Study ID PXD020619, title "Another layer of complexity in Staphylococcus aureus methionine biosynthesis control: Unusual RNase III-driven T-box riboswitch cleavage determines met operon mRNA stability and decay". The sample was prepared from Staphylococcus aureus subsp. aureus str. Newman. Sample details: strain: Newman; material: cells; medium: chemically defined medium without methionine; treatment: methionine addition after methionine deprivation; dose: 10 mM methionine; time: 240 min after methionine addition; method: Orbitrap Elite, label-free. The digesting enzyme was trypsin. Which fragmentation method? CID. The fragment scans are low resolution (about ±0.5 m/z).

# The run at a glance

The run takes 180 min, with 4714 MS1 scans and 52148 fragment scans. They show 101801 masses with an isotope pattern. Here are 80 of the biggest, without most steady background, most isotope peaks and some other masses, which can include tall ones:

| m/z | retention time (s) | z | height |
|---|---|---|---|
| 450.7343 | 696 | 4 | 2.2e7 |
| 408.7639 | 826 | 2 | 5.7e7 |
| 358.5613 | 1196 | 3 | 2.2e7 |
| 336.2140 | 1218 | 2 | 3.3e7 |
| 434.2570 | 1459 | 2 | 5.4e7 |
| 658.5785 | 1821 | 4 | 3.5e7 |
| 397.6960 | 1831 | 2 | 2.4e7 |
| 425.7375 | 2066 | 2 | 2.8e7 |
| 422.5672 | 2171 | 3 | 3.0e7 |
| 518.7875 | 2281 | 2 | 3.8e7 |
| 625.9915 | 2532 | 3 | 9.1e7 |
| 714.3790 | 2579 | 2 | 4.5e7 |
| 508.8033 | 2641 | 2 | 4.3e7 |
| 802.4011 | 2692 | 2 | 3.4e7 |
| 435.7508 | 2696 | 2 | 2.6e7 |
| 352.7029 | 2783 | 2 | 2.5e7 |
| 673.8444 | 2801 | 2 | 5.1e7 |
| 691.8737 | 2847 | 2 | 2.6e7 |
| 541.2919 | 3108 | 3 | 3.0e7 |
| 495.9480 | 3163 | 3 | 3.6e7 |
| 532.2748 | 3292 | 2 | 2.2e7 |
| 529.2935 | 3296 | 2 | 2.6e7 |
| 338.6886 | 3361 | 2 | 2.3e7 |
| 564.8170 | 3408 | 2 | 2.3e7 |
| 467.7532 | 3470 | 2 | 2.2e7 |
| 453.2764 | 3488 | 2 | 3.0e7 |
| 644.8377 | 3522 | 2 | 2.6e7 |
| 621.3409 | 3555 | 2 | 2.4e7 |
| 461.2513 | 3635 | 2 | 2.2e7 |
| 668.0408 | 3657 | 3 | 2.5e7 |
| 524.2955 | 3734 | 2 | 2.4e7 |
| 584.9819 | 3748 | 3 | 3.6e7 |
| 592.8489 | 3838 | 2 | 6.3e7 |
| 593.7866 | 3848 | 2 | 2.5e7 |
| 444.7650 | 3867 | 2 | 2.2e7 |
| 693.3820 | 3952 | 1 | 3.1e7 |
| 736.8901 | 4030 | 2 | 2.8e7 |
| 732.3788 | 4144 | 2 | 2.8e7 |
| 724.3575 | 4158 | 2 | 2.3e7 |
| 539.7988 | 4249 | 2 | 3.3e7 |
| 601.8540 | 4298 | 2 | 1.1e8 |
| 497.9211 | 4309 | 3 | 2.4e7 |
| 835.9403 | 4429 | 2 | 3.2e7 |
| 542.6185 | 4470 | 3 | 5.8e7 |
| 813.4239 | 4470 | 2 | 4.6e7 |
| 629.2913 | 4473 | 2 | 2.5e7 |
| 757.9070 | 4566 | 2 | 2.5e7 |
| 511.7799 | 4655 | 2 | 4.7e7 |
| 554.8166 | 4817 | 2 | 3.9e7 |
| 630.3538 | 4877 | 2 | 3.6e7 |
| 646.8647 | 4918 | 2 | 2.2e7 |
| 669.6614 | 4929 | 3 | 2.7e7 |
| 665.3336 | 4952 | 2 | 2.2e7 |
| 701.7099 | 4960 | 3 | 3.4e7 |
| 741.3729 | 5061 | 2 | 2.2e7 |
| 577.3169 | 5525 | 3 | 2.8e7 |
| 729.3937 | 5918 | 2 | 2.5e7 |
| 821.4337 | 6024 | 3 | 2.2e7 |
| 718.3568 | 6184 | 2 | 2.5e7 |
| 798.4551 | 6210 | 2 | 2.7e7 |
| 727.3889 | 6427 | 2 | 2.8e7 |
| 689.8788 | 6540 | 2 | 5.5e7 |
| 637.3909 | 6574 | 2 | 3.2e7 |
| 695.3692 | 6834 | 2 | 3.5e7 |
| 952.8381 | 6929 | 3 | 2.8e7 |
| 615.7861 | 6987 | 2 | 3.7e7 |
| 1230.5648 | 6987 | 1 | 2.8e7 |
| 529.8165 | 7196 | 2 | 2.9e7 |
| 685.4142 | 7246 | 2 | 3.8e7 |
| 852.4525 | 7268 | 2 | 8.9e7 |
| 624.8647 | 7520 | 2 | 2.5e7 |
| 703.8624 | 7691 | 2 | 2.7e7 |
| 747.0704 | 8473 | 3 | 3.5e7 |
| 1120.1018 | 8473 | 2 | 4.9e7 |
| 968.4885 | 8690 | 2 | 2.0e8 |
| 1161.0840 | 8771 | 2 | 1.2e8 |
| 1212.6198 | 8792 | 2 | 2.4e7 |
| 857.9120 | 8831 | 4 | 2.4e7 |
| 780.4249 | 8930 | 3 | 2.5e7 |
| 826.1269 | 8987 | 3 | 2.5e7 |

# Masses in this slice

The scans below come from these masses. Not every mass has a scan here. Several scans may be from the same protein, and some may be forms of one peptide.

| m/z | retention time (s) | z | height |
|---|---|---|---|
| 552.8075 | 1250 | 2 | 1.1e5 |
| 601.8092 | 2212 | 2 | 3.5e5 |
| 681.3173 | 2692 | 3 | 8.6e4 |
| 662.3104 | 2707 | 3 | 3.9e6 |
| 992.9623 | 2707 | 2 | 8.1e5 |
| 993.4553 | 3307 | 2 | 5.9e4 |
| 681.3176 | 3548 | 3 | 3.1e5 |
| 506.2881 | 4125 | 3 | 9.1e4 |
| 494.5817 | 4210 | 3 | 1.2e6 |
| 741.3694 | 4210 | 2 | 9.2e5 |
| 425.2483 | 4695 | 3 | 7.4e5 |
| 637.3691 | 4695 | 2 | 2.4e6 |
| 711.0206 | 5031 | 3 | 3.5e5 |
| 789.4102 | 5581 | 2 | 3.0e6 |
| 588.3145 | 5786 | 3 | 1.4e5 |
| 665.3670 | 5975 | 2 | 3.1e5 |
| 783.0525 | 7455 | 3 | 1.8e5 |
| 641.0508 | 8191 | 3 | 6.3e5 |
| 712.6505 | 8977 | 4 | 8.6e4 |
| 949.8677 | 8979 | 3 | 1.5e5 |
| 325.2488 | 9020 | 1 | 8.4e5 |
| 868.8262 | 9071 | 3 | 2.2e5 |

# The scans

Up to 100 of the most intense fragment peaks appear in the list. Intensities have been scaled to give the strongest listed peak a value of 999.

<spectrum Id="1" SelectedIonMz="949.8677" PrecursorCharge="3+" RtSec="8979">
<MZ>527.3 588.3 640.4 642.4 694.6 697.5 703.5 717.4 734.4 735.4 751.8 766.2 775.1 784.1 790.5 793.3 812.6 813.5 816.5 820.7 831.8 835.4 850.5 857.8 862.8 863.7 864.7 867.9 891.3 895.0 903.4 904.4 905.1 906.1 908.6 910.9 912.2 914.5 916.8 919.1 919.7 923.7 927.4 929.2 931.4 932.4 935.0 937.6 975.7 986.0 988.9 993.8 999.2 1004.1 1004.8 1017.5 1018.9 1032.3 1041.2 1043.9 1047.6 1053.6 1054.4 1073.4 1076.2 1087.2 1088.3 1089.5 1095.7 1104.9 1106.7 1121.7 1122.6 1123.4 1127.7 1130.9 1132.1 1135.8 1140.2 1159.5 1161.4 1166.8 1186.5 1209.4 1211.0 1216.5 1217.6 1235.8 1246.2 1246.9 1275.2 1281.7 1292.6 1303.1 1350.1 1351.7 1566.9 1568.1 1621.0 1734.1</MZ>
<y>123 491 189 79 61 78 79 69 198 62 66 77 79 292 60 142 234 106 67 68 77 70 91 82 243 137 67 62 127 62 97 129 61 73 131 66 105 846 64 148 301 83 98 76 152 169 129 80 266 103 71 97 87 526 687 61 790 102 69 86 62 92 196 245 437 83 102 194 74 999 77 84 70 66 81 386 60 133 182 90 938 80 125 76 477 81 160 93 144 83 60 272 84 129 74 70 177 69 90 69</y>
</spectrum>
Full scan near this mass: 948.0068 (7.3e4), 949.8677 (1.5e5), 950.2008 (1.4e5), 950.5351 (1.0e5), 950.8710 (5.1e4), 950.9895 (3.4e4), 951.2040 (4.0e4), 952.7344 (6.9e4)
ID: DKLAVIGN[Deamidated]GVVVDPVALLKELDGLNER
Posterior probability: 95%
Other candidates: none close
Source protein: Adenylosuccinate synthetase (purA, P65884)
Ion assignments: 527.3 is b5, 588.3 is y5, 640.4 is b6, 697.5 is b7, 784.1 is y14^2+, 816.5 is y7, 927.4 is y8-H2O, 1018.9 is y19^2+, 1073.4 is b21^2+ or y9, 1076.2 is y20^2+, 1095.7 is y21-H2O^2+, 1104.9 is y21^2+, 1121.7 is b22-H2O^2+, 1130.9 is b22^2+, 1161.4 is y22^2+, 1166.8 is b12, 1186.5 is y10, 1211.0 is y23^2+, 1246.2 is y24^2+, 1281.7 is b13, 1303.1 is y25^2+, 1566.9 is y14, 1568.1 is y14 isotope

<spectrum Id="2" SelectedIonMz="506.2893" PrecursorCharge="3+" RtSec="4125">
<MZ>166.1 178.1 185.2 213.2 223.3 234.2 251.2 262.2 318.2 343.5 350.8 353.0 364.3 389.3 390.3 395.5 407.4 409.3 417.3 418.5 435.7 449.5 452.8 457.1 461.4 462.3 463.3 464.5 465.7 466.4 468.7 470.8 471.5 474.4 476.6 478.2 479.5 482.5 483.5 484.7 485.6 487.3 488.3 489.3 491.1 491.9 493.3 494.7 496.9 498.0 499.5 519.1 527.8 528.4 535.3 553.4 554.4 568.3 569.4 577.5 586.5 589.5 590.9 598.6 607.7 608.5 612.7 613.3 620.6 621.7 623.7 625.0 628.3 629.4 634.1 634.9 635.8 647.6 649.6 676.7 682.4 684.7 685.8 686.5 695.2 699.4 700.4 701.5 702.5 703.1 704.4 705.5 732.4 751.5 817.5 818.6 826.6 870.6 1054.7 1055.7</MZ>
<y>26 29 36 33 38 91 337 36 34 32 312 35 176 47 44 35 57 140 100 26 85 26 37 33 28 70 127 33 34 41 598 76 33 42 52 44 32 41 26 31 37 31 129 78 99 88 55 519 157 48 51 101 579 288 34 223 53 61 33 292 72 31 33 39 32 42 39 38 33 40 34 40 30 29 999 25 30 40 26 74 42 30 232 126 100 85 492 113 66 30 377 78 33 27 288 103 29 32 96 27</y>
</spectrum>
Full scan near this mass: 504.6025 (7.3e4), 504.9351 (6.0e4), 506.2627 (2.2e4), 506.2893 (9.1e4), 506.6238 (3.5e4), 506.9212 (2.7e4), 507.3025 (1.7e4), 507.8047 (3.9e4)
ID: LHLVPSGIFYKDK
Posterior probability: 99%
Other candidates: none close
Source protein: Adenylosuccinate synthetase (purA, P65884)
Ion assignments: 251.2 is b2, 262.2 is y2, 350.8 is y5^2+, 364.3 is b3, 407.4 is y6^2+, 409.3 is b8^2+, 435.7 is y7^2+, 463.3 is b4, 464.5 is b4 isotope, 468.7 is y12^3+, 519.1 is y9-H2O^2+, 527.8 is y9^2+, 535.3 is y4-H2O, 553.4 is y4, 554.4 is y4 isotope, 577.5 is y10^2+, 634.1 is y11^2+, 682.4 is y5-H2O, 685.8 is b12^2+, 700.4 is y5, 701.5 is y5 isotope, 704.4 is b7, 705.5 is b7 isotope, 817.5 is b8, 818.6 is b8 isotope, 870.6 is y7, 1054.7 is y9, 1055.7 is y9 isotope

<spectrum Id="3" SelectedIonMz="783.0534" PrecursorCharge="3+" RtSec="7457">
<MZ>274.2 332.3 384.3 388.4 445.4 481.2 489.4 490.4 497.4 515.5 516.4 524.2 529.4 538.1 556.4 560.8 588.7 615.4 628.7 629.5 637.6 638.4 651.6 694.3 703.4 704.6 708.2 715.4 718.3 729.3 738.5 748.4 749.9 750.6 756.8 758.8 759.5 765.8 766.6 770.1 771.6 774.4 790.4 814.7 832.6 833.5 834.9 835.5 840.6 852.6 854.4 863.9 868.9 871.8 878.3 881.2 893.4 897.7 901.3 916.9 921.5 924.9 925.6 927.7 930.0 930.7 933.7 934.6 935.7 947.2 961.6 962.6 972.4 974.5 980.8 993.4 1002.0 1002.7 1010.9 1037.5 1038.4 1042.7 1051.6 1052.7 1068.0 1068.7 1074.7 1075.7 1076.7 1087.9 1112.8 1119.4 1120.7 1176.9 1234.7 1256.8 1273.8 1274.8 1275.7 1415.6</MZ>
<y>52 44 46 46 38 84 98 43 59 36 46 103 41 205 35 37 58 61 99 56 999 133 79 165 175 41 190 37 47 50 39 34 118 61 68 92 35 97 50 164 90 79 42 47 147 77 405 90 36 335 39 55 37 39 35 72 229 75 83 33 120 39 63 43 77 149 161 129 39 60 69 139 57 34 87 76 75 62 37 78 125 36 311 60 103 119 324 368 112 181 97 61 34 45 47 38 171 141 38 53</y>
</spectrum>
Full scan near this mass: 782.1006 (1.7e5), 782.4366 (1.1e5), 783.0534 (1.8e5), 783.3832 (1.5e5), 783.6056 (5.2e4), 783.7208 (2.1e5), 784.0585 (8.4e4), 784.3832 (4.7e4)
ID: [Carbamidomethyl]-C[Carbamidomethyl]KPIFEELPGWTEDVTNVR
Posterior probability: 30%
Other candidates: C[Carbamidomethyl]KPIFEE[Carbamidomethyl]LPGWTEDVTNVR, probability 15%; C[Carbamidomethyl]K[Carbamidomethyl]PIFEELPGWTEDVTNVR, probability 15%; C[Carbamidomethyl]KPIFE[Carbamidomethyl]ELPGWTEDVTNVR, probability 10%
Too few site-determining ions to place the modification firmly.
Source protein: a variant or close relative of Adenylosuccinate synthetase (purA, P65884), if the peptide is right
Ion assignments (first sequence): 388.4 is y3, 489.4 is y4, 490.4 is y4 isotope, 538.1 is b8^2+, 556.4 is b4, 628.7 is y11-H2O^2+, 637.6 is y11^2+, 694.3 is y12^2+, 703.4 is b5 or y6, 708.2 is b11^2+, 758.8 is y13^2+ or b12^2+, 832.6 is y7 or b6, 933.7 is y8, 961.6 is b7, 980.8 is b16^2+, 1074.7 is b8, 1256.8 is y11-NH3, 1273.8 is y11, 1274.8 is y11 isotope

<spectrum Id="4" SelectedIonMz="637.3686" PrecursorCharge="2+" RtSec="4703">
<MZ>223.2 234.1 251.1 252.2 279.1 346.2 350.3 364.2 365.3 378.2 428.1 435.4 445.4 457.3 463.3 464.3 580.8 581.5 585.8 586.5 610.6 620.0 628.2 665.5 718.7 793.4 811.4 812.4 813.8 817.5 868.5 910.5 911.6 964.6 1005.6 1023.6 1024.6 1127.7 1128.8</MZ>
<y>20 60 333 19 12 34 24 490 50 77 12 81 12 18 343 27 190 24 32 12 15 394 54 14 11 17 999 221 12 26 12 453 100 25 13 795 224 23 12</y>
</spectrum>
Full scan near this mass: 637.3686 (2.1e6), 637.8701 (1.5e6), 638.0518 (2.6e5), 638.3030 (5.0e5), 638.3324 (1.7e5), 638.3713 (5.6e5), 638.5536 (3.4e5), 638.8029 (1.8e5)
Compared with scan 2, the neutral mass is about 243.12 Da lighter. Shared peaks include scan 2's b2, b3, b4 and b8. Moved by the same mass: scan 2's y5 to 457.3 (y3 here), y9 to 811.4 (y7 here).
ID: LHLVPSGIFYK
Posterior probability: 99%
Other candidates: none close
Source protein: Adenylosuccinate synthetase (purA, P65884)
Ion assignments: 234.1 is b2-NH3, 251.1 is b2, 346.2 is b3-H2O, 364.2 is b3, 365.3 is b3 isotope, 435.4 is a4, 457.3 is y3, 463.3 is b4, 464.3 is b4 isotope, 580.8 is y10^2+, 793.4 is y7-H2O, 811.4 is y7, 812.4 is y7 isotope, 817.5 is b8, 910.5 is y8, 911.6 is y8 isotope, 964.6 is b9, 1005.6 is y9-H2O, 1023.6 is y9, 1024.6 is y9 isotope, 1127.7 is b10, 1128.8 is b10 isotope

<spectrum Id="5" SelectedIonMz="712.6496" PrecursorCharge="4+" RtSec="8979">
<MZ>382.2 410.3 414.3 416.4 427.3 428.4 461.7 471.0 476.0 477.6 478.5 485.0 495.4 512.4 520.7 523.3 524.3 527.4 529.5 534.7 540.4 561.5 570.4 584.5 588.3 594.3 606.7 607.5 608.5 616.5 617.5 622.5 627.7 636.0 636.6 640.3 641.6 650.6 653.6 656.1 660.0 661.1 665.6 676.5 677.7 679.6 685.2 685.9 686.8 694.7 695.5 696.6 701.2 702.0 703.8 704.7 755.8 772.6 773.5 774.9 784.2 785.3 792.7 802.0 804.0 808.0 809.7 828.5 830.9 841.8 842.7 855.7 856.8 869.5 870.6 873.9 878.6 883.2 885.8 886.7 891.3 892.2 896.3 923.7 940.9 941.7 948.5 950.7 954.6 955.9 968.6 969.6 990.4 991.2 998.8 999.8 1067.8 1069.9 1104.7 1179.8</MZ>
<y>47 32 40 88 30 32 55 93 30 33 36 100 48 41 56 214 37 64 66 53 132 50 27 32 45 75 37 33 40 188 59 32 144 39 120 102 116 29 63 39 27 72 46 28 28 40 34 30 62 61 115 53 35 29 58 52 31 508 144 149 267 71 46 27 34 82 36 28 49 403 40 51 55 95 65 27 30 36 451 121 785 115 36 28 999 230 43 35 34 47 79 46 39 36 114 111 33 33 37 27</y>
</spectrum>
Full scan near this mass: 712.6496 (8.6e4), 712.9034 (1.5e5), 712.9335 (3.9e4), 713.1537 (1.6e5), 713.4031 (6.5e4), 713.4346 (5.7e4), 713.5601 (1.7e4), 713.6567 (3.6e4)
The same neutral mass as scan 1, in a different charge state and at about the same time. Shared peaks include scan 1's b5, b6, y5 and y14^2+.
ID: DKLAVIGN[Deamidated]GVVVDPVALLKELDGLNER
Posterior probability: 95%
Other candidates: none close
Source protein: Adenylosuccinate synthetase (purA, P65884)
Ion assignments: 523.3 is y14^3+, 527.4 is b5, 588.3 is y5, 627.7 is y17^3+, 640.3 is b6, 641.6 is b13^2+, 784.2 is y14^2+, 841.8 is y15^2+, 869.5 is b9, 870.6 is b9 isotope, 891.3 is y16^2+, 940.9 is y17^2+, 968.6 is b10, 969.6 is b10 isotope

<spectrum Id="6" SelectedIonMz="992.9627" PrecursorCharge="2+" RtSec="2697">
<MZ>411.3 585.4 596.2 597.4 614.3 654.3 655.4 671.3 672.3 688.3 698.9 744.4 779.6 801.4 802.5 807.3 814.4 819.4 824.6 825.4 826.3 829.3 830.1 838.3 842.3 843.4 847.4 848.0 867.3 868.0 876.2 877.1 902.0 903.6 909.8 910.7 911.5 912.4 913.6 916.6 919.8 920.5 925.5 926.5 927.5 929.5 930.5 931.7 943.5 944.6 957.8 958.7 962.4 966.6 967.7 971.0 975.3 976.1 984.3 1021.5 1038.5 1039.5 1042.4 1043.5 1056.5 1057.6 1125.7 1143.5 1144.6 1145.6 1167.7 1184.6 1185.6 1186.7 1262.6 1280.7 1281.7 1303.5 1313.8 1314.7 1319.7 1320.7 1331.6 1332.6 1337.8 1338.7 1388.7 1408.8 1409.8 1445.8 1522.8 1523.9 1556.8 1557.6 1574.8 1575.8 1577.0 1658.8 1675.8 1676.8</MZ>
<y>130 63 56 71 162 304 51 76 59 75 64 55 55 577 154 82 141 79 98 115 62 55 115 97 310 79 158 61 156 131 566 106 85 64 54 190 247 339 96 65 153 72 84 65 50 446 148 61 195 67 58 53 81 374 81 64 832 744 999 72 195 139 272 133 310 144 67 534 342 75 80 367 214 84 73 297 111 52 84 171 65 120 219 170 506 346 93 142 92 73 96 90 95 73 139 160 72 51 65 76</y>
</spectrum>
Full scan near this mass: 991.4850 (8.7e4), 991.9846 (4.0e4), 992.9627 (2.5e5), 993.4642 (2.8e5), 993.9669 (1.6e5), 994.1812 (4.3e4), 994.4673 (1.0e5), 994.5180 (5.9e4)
ID: FSGGNNAGHTIQFGGETYK
Posterior probability: 99%
Other candidates: none close
Source protein: Adenylosuccinate synthetase (purA, P65884)
Ion assignments: 411.3 is y3, 597.4 is y5, 654.3 is y6, 655.4 is y6 isotope, 688.3 is b8-NH3, 801.4 is y7, 802.5 is y7 isotope, 814.4 is a9, 825.4 is b9-NH3, 826.3 is b9-NH3 isotope, 842.3 is b9, 843.4 is b9 isotope, 847.4 is y16^2+, 876.2 is y17^2+, 911.5 is y8-H2O, 912.4 is y8-NH3, 913.6 is y8-NH3 isotope, 929.5 is y8, 930.5 is y8 isotope, 943.5 is b10, 944.6 is b10 isotope, 984.3 is p-H2O^2+, 1038.5 is b11-H2O, 1042.4 is y9, 1043.5 is y9 isotope, 1056.5 is b11, 1057.6 is b11 isotope, 1125.7 is y10-H2O, 1143.5 is y10, 1144.6 is y10 isotope, 1184.6 is b12, 1185.6 is b12 isotope, 1262.6 is y11-H2O, 1280.7 is y11, 1281.7 is y11 isotope, 1319.7 is y12-H2O, 1320.7 is y12-NH3, 1331.6 is b13, 1332.6 is b13 isotope, 1337.8 is y12, 1338.7 is y12 isotope, 1388.7 is b14, 1408.8 is y13, 1409.8 is y13 isotope, 1445.8 is b15, 1522.8 is y14, 1523.9 is y14 isotope, 1556.8 is b16-H2O, 1574.8 is b16, 1575.8 is b16 isotope, 1658.8 is b17-NH3, 1676.8 is y16-NH3

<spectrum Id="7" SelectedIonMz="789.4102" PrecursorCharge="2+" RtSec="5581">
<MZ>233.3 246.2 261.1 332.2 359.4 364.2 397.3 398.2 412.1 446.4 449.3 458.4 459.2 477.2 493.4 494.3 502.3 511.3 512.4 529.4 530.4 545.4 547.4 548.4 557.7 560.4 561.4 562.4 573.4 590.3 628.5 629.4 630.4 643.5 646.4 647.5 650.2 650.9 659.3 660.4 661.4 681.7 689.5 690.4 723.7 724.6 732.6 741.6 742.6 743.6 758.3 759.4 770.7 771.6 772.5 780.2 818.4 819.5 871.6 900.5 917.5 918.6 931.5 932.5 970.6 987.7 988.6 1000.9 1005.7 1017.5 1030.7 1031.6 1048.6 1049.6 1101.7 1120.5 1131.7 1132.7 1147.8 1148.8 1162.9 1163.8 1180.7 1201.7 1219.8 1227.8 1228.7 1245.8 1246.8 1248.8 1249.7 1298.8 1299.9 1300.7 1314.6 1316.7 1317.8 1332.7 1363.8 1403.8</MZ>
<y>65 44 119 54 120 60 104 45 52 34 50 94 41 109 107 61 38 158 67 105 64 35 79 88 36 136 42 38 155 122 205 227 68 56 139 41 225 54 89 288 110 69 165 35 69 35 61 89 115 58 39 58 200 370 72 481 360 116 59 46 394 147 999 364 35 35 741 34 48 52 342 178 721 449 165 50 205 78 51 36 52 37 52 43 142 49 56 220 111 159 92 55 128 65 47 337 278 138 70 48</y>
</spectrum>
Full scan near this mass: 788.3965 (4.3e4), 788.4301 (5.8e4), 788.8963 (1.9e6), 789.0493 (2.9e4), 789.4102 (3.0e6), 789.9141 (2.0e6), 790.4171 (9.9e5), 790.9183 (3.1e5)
ID: ITDFLAEQSDVIAR
Posterior probability: 99%
Other candidates: none close
Source protein: Adenylosuccinate synthetase (purA, P65884)
Ion assignments: 246.2 is y2, 359.4 is y3, 449.3 is a4, 458.4 is y4, 477.2 is b4, 573.4 is y5, 590.3 is b5, 660.4 is y6, 661.4 is b6, 780.2 is p-H2O^2+, 917.5 is y8, 970.6 is y9-H2O, 987.7 is b9-H2O, 988.6 is y9, 1005.7 is b9, 1101.7 is y10, 1120.5 is b10, 1201.7 is b11-H2O, 1219.8 is b11, 1248.8 is y11, 1249.7 is y11 isotope, 1332.7 is b12, 1363.8 is y12, 1403.8 is b13

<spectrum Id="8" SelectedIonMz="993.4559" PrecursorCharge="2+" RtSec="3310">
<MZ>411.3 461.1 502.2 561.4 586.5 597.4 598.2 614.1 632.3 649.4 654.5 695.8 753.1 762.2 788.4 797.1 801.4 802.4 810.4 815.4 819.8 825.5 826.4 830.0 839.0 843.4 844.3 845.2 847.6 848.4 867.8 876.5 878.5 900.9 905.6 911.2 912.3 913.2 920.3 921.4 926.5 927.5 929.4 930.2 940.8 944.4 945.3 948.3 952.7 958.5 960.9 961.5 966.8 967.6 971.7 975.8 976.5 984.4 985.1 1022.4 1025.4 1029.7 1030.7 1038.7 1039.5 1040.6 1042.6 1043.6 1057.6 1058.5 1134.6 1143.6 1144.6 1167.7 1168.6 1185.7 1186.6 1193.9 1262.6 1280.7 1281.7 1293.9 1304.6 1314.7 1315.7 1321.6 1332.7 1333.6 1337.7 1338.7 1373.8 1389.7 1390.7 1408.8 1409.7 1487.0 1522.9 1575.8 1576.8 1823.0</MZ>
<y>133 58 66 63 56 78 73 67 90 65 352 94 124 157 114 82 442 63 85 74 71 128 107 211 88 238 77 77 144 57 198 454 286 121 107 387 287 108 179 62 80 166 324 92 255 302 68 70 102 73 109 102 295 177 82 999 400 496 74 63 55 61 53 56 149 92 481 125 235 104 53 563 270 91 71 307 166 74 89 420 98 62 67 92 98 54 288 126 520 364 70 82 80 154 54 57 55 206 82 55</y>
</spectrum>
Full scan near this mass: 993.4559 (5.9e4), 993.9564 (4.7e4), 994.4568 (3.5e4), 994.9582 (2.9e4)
Against scan 6, the neutral mass is about 0.99 Da heavier. The peaks in common include scan 6's y8, y9, y10, y11, y12, y13, y14 and y17^2+.
ID: FSGGN[Deamidated]NAGHTIQFGGETYK
Posterior probability: 80%
Other candidates: FSGGNN[Deamidated]AGHTIQFGGETYK, probability 15%
Too few site-determining ions to place the modification firmly.
Source protein: Adenylosuccinate synthetase (purA, P65884)
Ion assignments (first sequence): 411.3 is y3, 561.4 is b6-NH3, 597.4 is y5, 632.3 is b7-NH3, 649.4 is b7, 654.5 is y6, 762.2 is y14^2+, 801.4 is y7, 802.4 is y7 isotope, 815.4 is a9, 825.5 is b9-H2O, 839.0 is b17^2+ or y16-H2O^2+, 843.4 is b9, 844.3 is b9 isotope, 876.5 is y17^2+, 926.5 is b10-H2O, 927.5 is b10-NH3, 929.4 is y8, 930.2 is y8 isotope, 944.4 is b10, 945.3 is b10 isotope, 984.4 is p-H2O^2+, 1039.5 is b11-H2O, 1042.6 is y9, 1043.6 is y9 isotope, 1057.6 is b11, 1058.5 is b11 isotope, 1143.6 is y10, 1144.6 is y10 isotope, 1167.7 is b12-H2O, 1185.7 is b12, 1186.6 is b12 isotope, 1262.6 is y11-H2O, 1280.7 is y11, 1281.7 is y11 isotope, 1304.6 is a13, 1314.7 is b13-H2O, 1315.7 is b13-NH3, 1332.7 is b13, 1333.6 is b13 isotope, 1337.7 is y12, 1338.7 is y12 isotope, 1389.7 is b14, 1390.7 is b14 isotope, 1408.8 is y13, 1409.7 is y13 isotope, 1522.9 is y14, 1575.8 is b16, 1576.8 is b16 isotope, 1823.0 is b18-NH3

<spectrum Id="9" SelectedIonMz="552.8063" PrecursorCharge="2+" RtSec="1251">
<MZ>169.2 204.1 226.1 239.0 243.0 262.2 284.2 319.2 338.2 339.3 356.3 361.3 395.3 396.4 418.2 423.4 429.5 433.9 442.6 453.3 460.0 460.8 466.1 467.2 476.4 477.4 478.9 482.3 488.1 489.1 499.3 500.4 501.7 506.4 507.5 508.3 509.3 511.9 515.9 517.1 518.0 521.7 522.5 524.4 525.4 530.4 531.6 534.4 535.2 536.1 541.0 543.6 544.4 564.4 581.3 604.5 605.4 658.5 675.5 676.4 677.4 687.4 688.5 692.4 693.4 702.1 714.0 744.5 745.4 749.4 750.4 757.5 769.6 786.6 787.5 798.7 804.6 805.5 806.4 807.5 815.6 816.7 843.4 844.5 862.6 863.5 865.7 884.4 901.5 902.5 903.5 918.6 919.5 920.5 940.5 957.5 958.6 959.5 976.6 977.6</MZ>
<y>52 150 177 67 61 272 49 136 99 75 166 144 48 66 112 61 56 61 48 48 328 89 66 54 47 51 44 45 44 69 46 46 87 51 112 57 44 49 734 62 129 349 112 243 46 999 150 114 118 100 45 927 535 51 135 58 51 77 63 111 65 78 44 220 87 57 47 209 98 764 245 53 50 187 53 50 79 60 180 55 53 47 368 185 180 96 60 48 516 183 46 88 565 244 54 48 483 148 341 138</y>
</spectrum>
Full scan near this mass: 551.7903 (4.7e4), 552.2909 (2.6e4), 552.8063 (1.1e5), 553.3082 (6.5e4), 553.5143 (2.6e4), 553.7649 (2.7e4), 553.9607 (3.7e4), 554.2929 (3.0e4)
ID: no reliable match

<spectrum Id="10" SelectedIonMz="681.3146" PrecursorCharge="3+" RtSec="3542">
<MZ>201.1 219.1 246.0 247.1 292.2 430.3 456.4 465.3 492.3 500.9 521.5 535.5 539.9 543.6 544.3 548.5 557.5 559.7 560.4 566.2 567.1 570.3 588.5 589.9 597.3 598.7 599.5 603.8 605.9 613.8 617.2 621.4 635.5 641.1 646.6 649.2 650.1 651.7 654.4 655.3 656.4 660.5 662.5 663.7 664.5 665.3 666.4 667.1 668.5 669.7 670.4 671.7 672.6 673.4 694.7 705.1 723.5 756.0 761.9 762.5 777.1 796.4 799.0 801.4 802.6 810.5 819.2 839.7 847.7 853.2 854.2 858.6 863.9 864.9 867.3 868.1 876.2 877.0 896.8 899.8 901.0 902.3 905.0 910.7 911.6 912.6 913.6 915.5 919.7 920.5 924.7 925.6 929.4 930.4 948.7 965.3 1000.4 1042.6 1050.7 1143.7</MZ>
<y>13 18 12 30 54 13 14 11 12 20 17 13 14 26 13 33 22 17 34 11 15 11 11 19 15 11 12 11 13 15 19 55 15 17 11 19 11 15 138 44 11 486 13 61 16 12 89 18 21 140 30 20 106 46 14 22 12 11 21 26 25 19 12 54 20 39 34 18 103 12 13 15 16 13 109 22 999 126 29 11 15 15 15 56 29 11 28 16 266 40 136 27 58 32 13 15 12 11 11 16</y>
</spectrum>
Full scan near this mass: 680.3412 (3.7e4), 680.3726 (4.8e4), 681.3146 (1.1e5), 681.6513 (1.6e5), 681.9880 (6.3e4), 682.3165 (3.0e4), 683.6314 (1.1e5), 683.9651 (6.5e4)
Against scan 6, the neutral mass is about 57.01 Da heavier. Shared peaks include that scan's y6, y7, y8, y16^2+ and y17^2+.
ID: [Carbamidomethyl]-FSGGNNAGHTIQFGGETYK
Posterior probability: 80%
Other candidates: none close
Source protein: Adenylosuccinate synthetase (purA, P65884), if the peptide is right
Ion assignments: 500.9 is b10^2+, 548.5 is b11-H2O^2+, 557.5 is b11^2+, 621.4 is b12^2+, 654.4 is y6, 655.3 is y6 isotope, 660.5 is y12-H2O^2+, 669.7 is y12^2+, 761.9 is y14^2+, 801.4 is y7, 802.6 is y7 isotope, 819.2 is y15^2+, 847.7 is y16^2+, 867.3 is b17^2+ or y17-H2O^2+, 876.2 is y17^2+, 919.7 is y18^2+, 929.4 is y8, 930.4 is y8 isotope

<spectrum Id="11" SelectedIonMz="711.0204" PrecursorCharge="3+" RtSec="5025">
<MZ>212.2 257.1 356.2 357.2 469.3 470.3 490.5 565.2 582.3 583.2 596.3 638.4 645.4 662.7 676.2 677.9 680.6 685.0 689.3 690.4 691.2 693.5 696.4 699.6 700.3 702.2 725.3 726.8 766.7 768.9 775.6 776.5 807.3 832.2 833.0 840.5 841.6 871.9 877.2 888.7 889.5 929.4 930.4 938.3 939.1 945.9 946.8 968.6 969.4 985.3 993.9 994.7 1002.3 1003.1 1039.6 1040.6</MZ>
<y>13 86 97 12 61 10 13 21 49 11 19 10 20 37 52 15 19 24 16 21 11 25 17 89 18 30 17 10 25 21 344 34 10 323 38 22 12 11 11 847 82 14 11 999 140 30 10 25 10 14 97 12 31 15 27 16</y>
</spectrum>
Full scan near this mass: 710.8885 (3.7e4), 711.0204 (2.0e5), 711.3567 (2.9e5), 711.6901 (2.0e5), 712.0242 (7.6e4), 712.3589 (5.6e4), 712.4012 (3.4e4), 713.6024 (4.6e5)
ID: [Carbamidomethyl]-AQVILPYHLAQDEYEER
Posterior probability: 80%
Other candidates: none close
Source protein: Adenylosuccinate synthetase (purA, P65884), if the peptide is right
Ion assignments: 257.1 is b2, 356.2 is b3, 357.2 is b3 isotope, 469.3 is b4, 470.3 is b4 isotope, 645.4 is y10^2+, 768.9 is b13^2+, 775.6 is y12^2+, 832.2 is y13^2+, 888.7 is y14^2+, 938.3 is y15^2+, 1039.6 is y8, 1040.6 is y8 isotope

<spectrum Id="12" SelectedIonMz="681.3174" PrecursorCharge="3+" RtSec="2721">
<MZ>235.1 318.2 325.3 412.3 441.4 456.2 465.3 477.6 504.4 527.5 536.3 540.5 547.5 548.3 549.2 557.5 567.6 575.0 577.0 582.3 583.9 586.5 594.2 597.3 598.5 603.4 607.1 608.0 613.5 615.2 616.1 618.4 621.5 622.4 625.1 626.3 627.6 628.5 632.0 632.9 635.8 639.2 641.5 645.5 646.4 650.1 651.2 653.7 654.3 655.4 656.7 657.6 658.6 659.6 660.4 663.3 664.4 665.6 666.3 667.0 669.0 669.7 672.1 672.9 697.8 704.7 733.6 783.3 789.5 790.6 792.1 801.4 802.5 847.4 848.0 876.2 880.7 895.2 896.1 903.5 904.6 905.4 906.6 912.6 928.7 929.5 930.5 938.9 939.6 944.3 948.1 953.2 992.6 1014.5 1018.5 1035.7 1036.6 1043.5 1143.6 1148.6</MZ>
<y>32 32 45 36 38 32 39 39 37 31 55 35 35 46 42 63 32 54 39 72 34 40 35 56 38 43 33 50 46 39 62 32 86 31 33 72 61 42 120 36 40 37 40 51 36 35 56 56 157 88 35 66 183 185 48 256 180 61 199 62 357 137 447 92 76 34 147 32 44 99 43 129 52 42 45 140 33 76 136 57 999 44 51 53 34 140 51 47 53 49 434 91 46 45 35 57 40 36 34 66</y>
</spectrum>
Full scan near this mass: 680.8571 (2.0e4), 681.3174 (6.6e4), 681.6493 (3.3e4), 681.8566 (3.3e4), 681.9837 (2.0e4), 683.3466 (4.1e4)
Compared with scan 6, this peptide measures about 57.02 Da heavier. The peaks in common include scan 6's y5, y6, y7, y8 and y10. Moved by the same mass, divided by the ion's charge: scan 6's y16^2+ to 876.2, y17^2+ to 904.6.
ID: FSGGNNAGH[Carbamidomethyl]TIQFGGETYK
Posterior probability: 85%
Other candidates: none close
Source protein: Adenylosuccinate synthetase (purA, P65884)
Ion assignments: 235.1 is b2, 597.3 is y5, 621.5 is b12^2+, 654.3 is y6, 655.4 is y6 isotope, 669.0 is y11^2+, 733.6 is y13^2+, 790.6 is y14^2+, 801.4 is y7, 802.5 is y7 isotope, 876.2 is y16^2+, 904.6 is y17^2+, 929.5 is y8, 930.5 is y8 isotope, 948.1 is y18^2+, 1143.6 is y10

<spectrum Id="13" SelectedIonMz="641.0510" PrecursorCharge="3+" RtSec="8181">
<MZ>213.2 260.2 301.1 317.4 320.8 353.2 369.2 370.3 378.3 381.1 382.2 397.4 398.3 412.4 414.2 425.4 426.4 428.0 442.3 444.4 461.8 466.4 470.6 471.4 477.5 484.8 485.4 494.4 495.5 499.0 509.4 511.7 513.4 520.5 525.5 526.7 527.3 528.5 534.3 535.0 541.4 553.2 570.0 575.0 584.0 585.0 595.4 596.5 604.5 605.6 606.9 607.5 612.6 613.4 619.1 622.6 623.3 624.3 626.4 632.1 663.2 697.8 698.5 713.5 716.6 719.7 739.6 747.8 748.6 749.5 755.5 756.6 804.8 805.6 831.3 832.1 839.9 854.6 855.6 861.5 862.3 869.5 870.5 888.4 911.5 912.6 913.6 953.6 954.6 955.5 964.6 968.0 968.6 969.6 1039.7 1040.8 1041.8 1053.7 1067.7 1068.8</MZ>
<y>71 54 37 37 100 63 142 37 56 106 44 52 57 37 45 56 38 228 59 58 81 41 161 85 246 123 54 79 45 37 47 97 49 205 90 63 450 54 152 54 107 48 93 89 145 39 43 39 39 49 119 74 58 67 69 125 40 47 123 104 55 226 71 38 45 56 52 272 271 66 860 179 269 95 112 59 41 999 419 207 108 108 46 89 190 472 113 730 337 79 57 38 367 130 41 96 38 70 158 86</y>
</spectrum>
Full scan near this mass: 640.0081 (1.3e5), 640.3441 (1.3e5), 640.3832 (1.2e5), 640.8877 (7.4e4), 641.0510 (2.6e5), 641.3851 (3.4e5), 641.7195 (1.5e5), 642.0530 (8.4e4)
Against scan 5, this peptide measures about 926.44 Da lighter. Shared peaks include scan 5's b5, b9 and b10. Moved by the same mass, divided by the ion's charge: scan 5's y16^2+ to 428.0 (y8^2+ here), y17^2+ to 477.5 (y9^2+ here).
ID: DKLAVIGN[Deamidated]GVVVDPVALLK
Posterior probability: 60%
Other candidates: none close
Source protein: Adenylosuccinate synthetase (purA, P65884), if the peptide is right
Ion assignments: 260.2 is y2, 320.8 is b6^2+ or y6^2+, 428.0 is y8^2+, 444.4 is y4, 477.5 is y9^2+, 484.8 is b10^2+, 525.5 is y5-H2O or b11-H2O^2+, 527.3 is b5, 528.5 is b5 isotope, 534.3 is b11^2+, 575.0 is b12-H2O^2+, 584.0 is b12^2+, 747.8 is y15^2+, 755.5 is y7, 756.6 is y7 isotope, 854.6 is y8, 855.6 is y8 isotope, 869.5 is b9, 870.5 is b9 isotope, 888.4 is b18^2+, 953.6 is y9, 954.6 is y9 isotope, 968.6 is b10, 969.6 is b10 isotope, 1067.7 is b11, 1068.8 is b11 isotope

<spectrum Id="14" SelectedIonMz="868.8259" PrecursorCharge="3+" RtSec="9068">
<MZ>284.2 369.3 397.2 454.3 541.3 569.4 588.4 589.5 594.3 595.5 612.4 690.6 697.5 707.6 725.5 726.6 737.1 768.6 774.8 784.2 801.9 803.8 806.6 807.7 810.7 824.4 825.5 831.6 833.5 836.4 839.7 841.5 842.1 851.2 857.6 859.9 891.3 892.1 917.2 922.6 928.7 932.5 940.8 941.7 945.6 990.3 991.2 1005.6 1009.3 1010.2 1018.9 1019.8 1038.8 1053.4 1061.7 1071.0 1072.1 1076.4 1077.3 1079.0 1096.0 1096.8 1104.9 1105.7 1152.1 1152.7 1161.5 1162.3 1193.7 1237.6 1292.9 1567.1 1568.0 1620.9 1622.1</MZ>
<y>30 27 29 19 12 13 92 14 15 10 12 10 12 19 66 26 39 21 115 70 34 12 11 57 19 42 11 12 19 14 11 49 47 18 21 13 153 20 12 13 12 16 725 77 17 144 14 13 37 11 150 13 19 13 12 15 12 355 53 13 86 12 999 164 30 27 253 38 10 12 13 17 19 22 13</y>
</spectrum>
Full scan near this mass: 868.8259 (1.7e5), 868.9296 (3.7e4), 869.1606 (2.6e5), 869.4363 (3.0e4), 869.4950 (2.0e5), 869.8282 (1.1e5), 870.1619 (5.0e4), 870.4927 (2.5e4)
Against scan 5, the neutral mass is about 243.11 Da lighter. The peaks in common include scan 5's y5, y14^2+, y15^2+, y16^2+ and y17^2+. Shifted by that mass: that scan's b5 to 284.2 (b3 here), b6 to 397.2 (b4 here), b10 to 725.5 (b8 here).
ID: LAVIGN[Deamidated]GVVVDPVALLKELDGLNER
Posterior probability: 98%
Other candidates: none close
Source protein: Adenylosuccinate synthetase (purA, P65884)
Ion assignments: 284.2 is b3, 369.3 is a4, 397.2 is b4, 588.4 is y5, 589.5 is y5 isotope, 725.5 is b8, 726.6 is b8 isotope, 737.1 is y21^3+, 774.8 is y22^3+, 784.2 is y14^2+, 824.4 is b9, 825.5 is b9 isotope, 841.5 is y15^2+, 891.3 is y16^2+, 940.8 is y17^2+, 990.3 is y18^2+, 1009.3 is b20^2+, 1018.9 is y19^2+, 1076.4 is y20^2+, 1096.0 is y21-H2O^2+ or y21-NH3^2+, 1104.9 is y21^2+, 1152.1 is y22-H2O^2+, 1161.5 is y22^2+

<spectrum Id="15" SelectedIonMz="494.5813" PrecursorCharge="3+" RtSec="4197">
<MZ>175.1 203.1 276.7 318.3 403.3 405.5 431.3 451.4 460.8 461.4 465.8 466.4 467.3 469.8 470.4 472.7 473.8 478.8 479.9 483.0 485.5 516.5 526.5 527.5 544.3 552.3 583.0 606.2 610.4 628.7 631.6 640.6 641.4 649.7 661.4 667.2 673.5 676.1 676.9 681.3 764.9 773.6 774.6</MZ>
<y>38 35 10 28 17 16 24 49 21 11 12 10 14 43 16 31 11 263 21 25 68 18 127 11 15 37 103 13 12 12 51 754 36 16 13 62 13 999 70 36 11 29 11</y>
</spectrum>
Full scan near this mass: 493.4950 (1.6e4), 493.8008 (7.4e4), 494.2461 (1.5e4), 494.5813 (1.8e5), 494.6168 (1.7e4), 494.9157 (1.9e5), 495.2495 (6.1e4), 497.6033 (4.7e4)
ID: MADLLEKETFER
Posterior probability: 99%
Other candidates: none close
Source protein: Adenylosuccinate synthetase (purA, P65884)
Ion assignments: 203.1 is b2, 318.3 is b3, 431.3 is b4, 451.4 is y3, 460.8 is y7-H2O^2+, 469.8 is y7^2+, 526.5 is y8^2+, 552.3 is y4, 583.0 is y9^2+, 640.6 is y10^2+, 676.1 is y11^2+, 681.3 is y5

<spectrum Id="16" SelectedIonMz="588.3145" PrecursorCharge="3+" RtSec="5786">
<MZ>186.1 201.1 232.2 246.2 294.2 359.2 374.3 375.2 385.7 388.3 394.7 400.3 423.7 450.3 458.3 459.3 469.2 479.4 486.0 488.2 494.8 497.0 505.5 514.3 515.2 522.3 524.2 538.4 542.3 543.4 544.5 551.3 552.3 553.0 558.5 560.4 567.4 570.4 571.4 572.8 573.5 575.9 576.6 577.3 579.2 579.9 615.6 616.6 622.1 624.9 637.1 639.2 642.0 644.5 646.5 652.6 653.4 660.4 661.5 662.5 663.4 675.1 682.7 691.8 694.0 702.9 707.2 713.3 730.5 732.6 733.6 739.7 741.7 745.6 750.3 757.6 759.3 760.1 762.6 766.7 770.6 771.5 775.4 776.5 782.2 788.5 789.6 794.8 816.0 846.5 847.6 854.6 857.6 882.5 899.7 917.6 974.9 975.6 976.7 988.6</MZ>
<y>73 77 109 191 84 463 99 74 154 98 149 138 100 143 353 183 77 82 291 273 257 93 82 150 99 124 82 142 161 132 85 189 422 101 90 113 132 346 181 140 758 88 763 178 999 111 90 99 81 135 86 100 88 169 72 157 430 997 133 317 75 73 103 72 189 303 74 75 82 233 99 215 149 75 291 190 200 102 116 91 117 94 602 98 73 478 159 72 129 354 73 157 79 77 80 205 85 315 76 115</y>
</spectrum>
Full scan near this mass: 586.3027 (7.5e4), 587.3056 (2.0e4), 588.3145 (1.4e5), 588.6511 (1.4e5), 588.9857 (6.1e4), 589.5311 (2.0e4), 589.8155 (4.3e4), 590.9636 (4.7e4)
Against scan 7, the neutral mass is about 185.12 Da heavier. Recurring here: that scan's y2, y3, y4, y5, y6, y8 and y9. Shifted by that mass: scan 7's b4 to 662.5 (b6 here), b5 to 775.4 (b7 here), b6 to 846.5 (b8 here).
ID: GKITDFLAEQSDVIAR
Posterior probability: 99%
Other candidates: none close
Source protein: Adenylosuccinate synthetase (purA, P65884)
Ion assignments: 186.1 is b2, 246.2 is y2, 359.2 is y3, 388.3 is b7^2+, 400.3 is b4, 458.3 is y4, 488.2 is b9^2+, 494.8 is y9^2+, 551.3 is y10^2+, 552.3 is b10^2+, 573.5 is y5, 624.9 is y11^2+, 653.4 is b12^2+, 660.4 is y6, 661.5 is y6 isotope, 662.5 is b6, 663.4 is b6 isotope, 682.7 is y12^2+, 702.9 is b13^2+, 775.4 is b7, 776.5 is b7 isotope, 788.5 is y7, 794.8 is b15^2+, 846.5 is b8, 847.6 is b8 isotope, 917.6 is y8, 975.6 is b9, 976.7 is b9 isotope, 988.6 is y9

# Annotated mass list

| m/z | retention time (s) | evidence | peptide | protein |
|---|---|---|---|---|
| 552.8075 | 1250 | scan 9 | unassigned | - |
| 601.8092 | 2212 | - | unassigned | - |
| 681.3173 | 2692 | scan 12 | FSGGNNAGH[Carbamidomethyl]TIQFGGETYK | purA |
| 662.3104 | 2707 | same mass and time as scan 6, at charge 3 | FSGGNNAGHTIQFGGETYK | purA |
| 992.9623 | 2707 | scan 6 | FSGGNNAGHTIQFGGETYK | purA |
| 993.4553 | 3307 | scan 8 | FSGGN[Deamidated]NAGHTIQFGGETYK (site uncertain) | purA |
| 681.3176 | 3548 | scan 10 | [Carbamidomethyl]-FSGGNNAGHTIQFGGETYK (uncertain) | purA, if the peptide is right |
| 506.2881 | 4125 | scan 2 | LHLVPSGIFYKDK | purA |
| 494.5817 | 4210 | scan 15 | MADLLEKETFER | purA |
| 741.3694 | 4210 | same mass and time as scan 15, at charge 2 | MADLLEKETFER | purA |
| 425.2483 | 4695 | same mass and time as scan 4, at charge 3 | LHLVPSGIFYK | purA |
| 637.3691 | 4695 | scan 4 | LHLVPSGIFYK | purA |
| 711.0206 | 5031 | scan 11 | [Carbamidomethyl]-AQVILPYHLAQDEYEER (uncertain) | purA, if the peptide is right |
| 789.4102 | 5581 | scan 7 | ITDFLAEQSDVIAR | purA |
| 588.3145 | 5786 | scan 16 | GKITDFLAEQSDVIAR | purA |
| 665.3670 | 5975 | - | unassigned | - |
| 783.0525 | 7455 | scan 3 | [Carbamidomethyl]-C[Carbamidomethyl]KPIFEELPGWTEDVTNVR (only a guess) | a variant or close relative of purA, if the peptide is right |
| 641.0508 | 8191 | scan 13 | DKLAVIGN[Deamidated]GVVVDPVALLK (uncertain) | purA, if the peptide is right |
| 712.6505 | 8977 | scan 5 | DKLAVIGN[Deamidated]GVVVDPVALLKELDGLNER | purA |
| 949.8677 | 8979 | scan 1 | DKLAVIGN[Deamidated]GVVVDPVALLKELDGLNER | purA |
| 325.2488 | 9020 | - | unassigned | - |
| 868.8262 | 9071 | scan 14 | LAVIGN[Deamidated]GVVVDPVALLKELDGLNER | purA |

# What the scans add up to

- Scans 1, 2, 4, 5, 6, 7, 8, 12, 14, 15 and 16: 8 peptides of Adenylosuccinate synthetase (purA, P65884). These scans cover residues 17-89 and 147-158 of its 427 residues. Scans 3, 10, 11 and 13 may belong here too.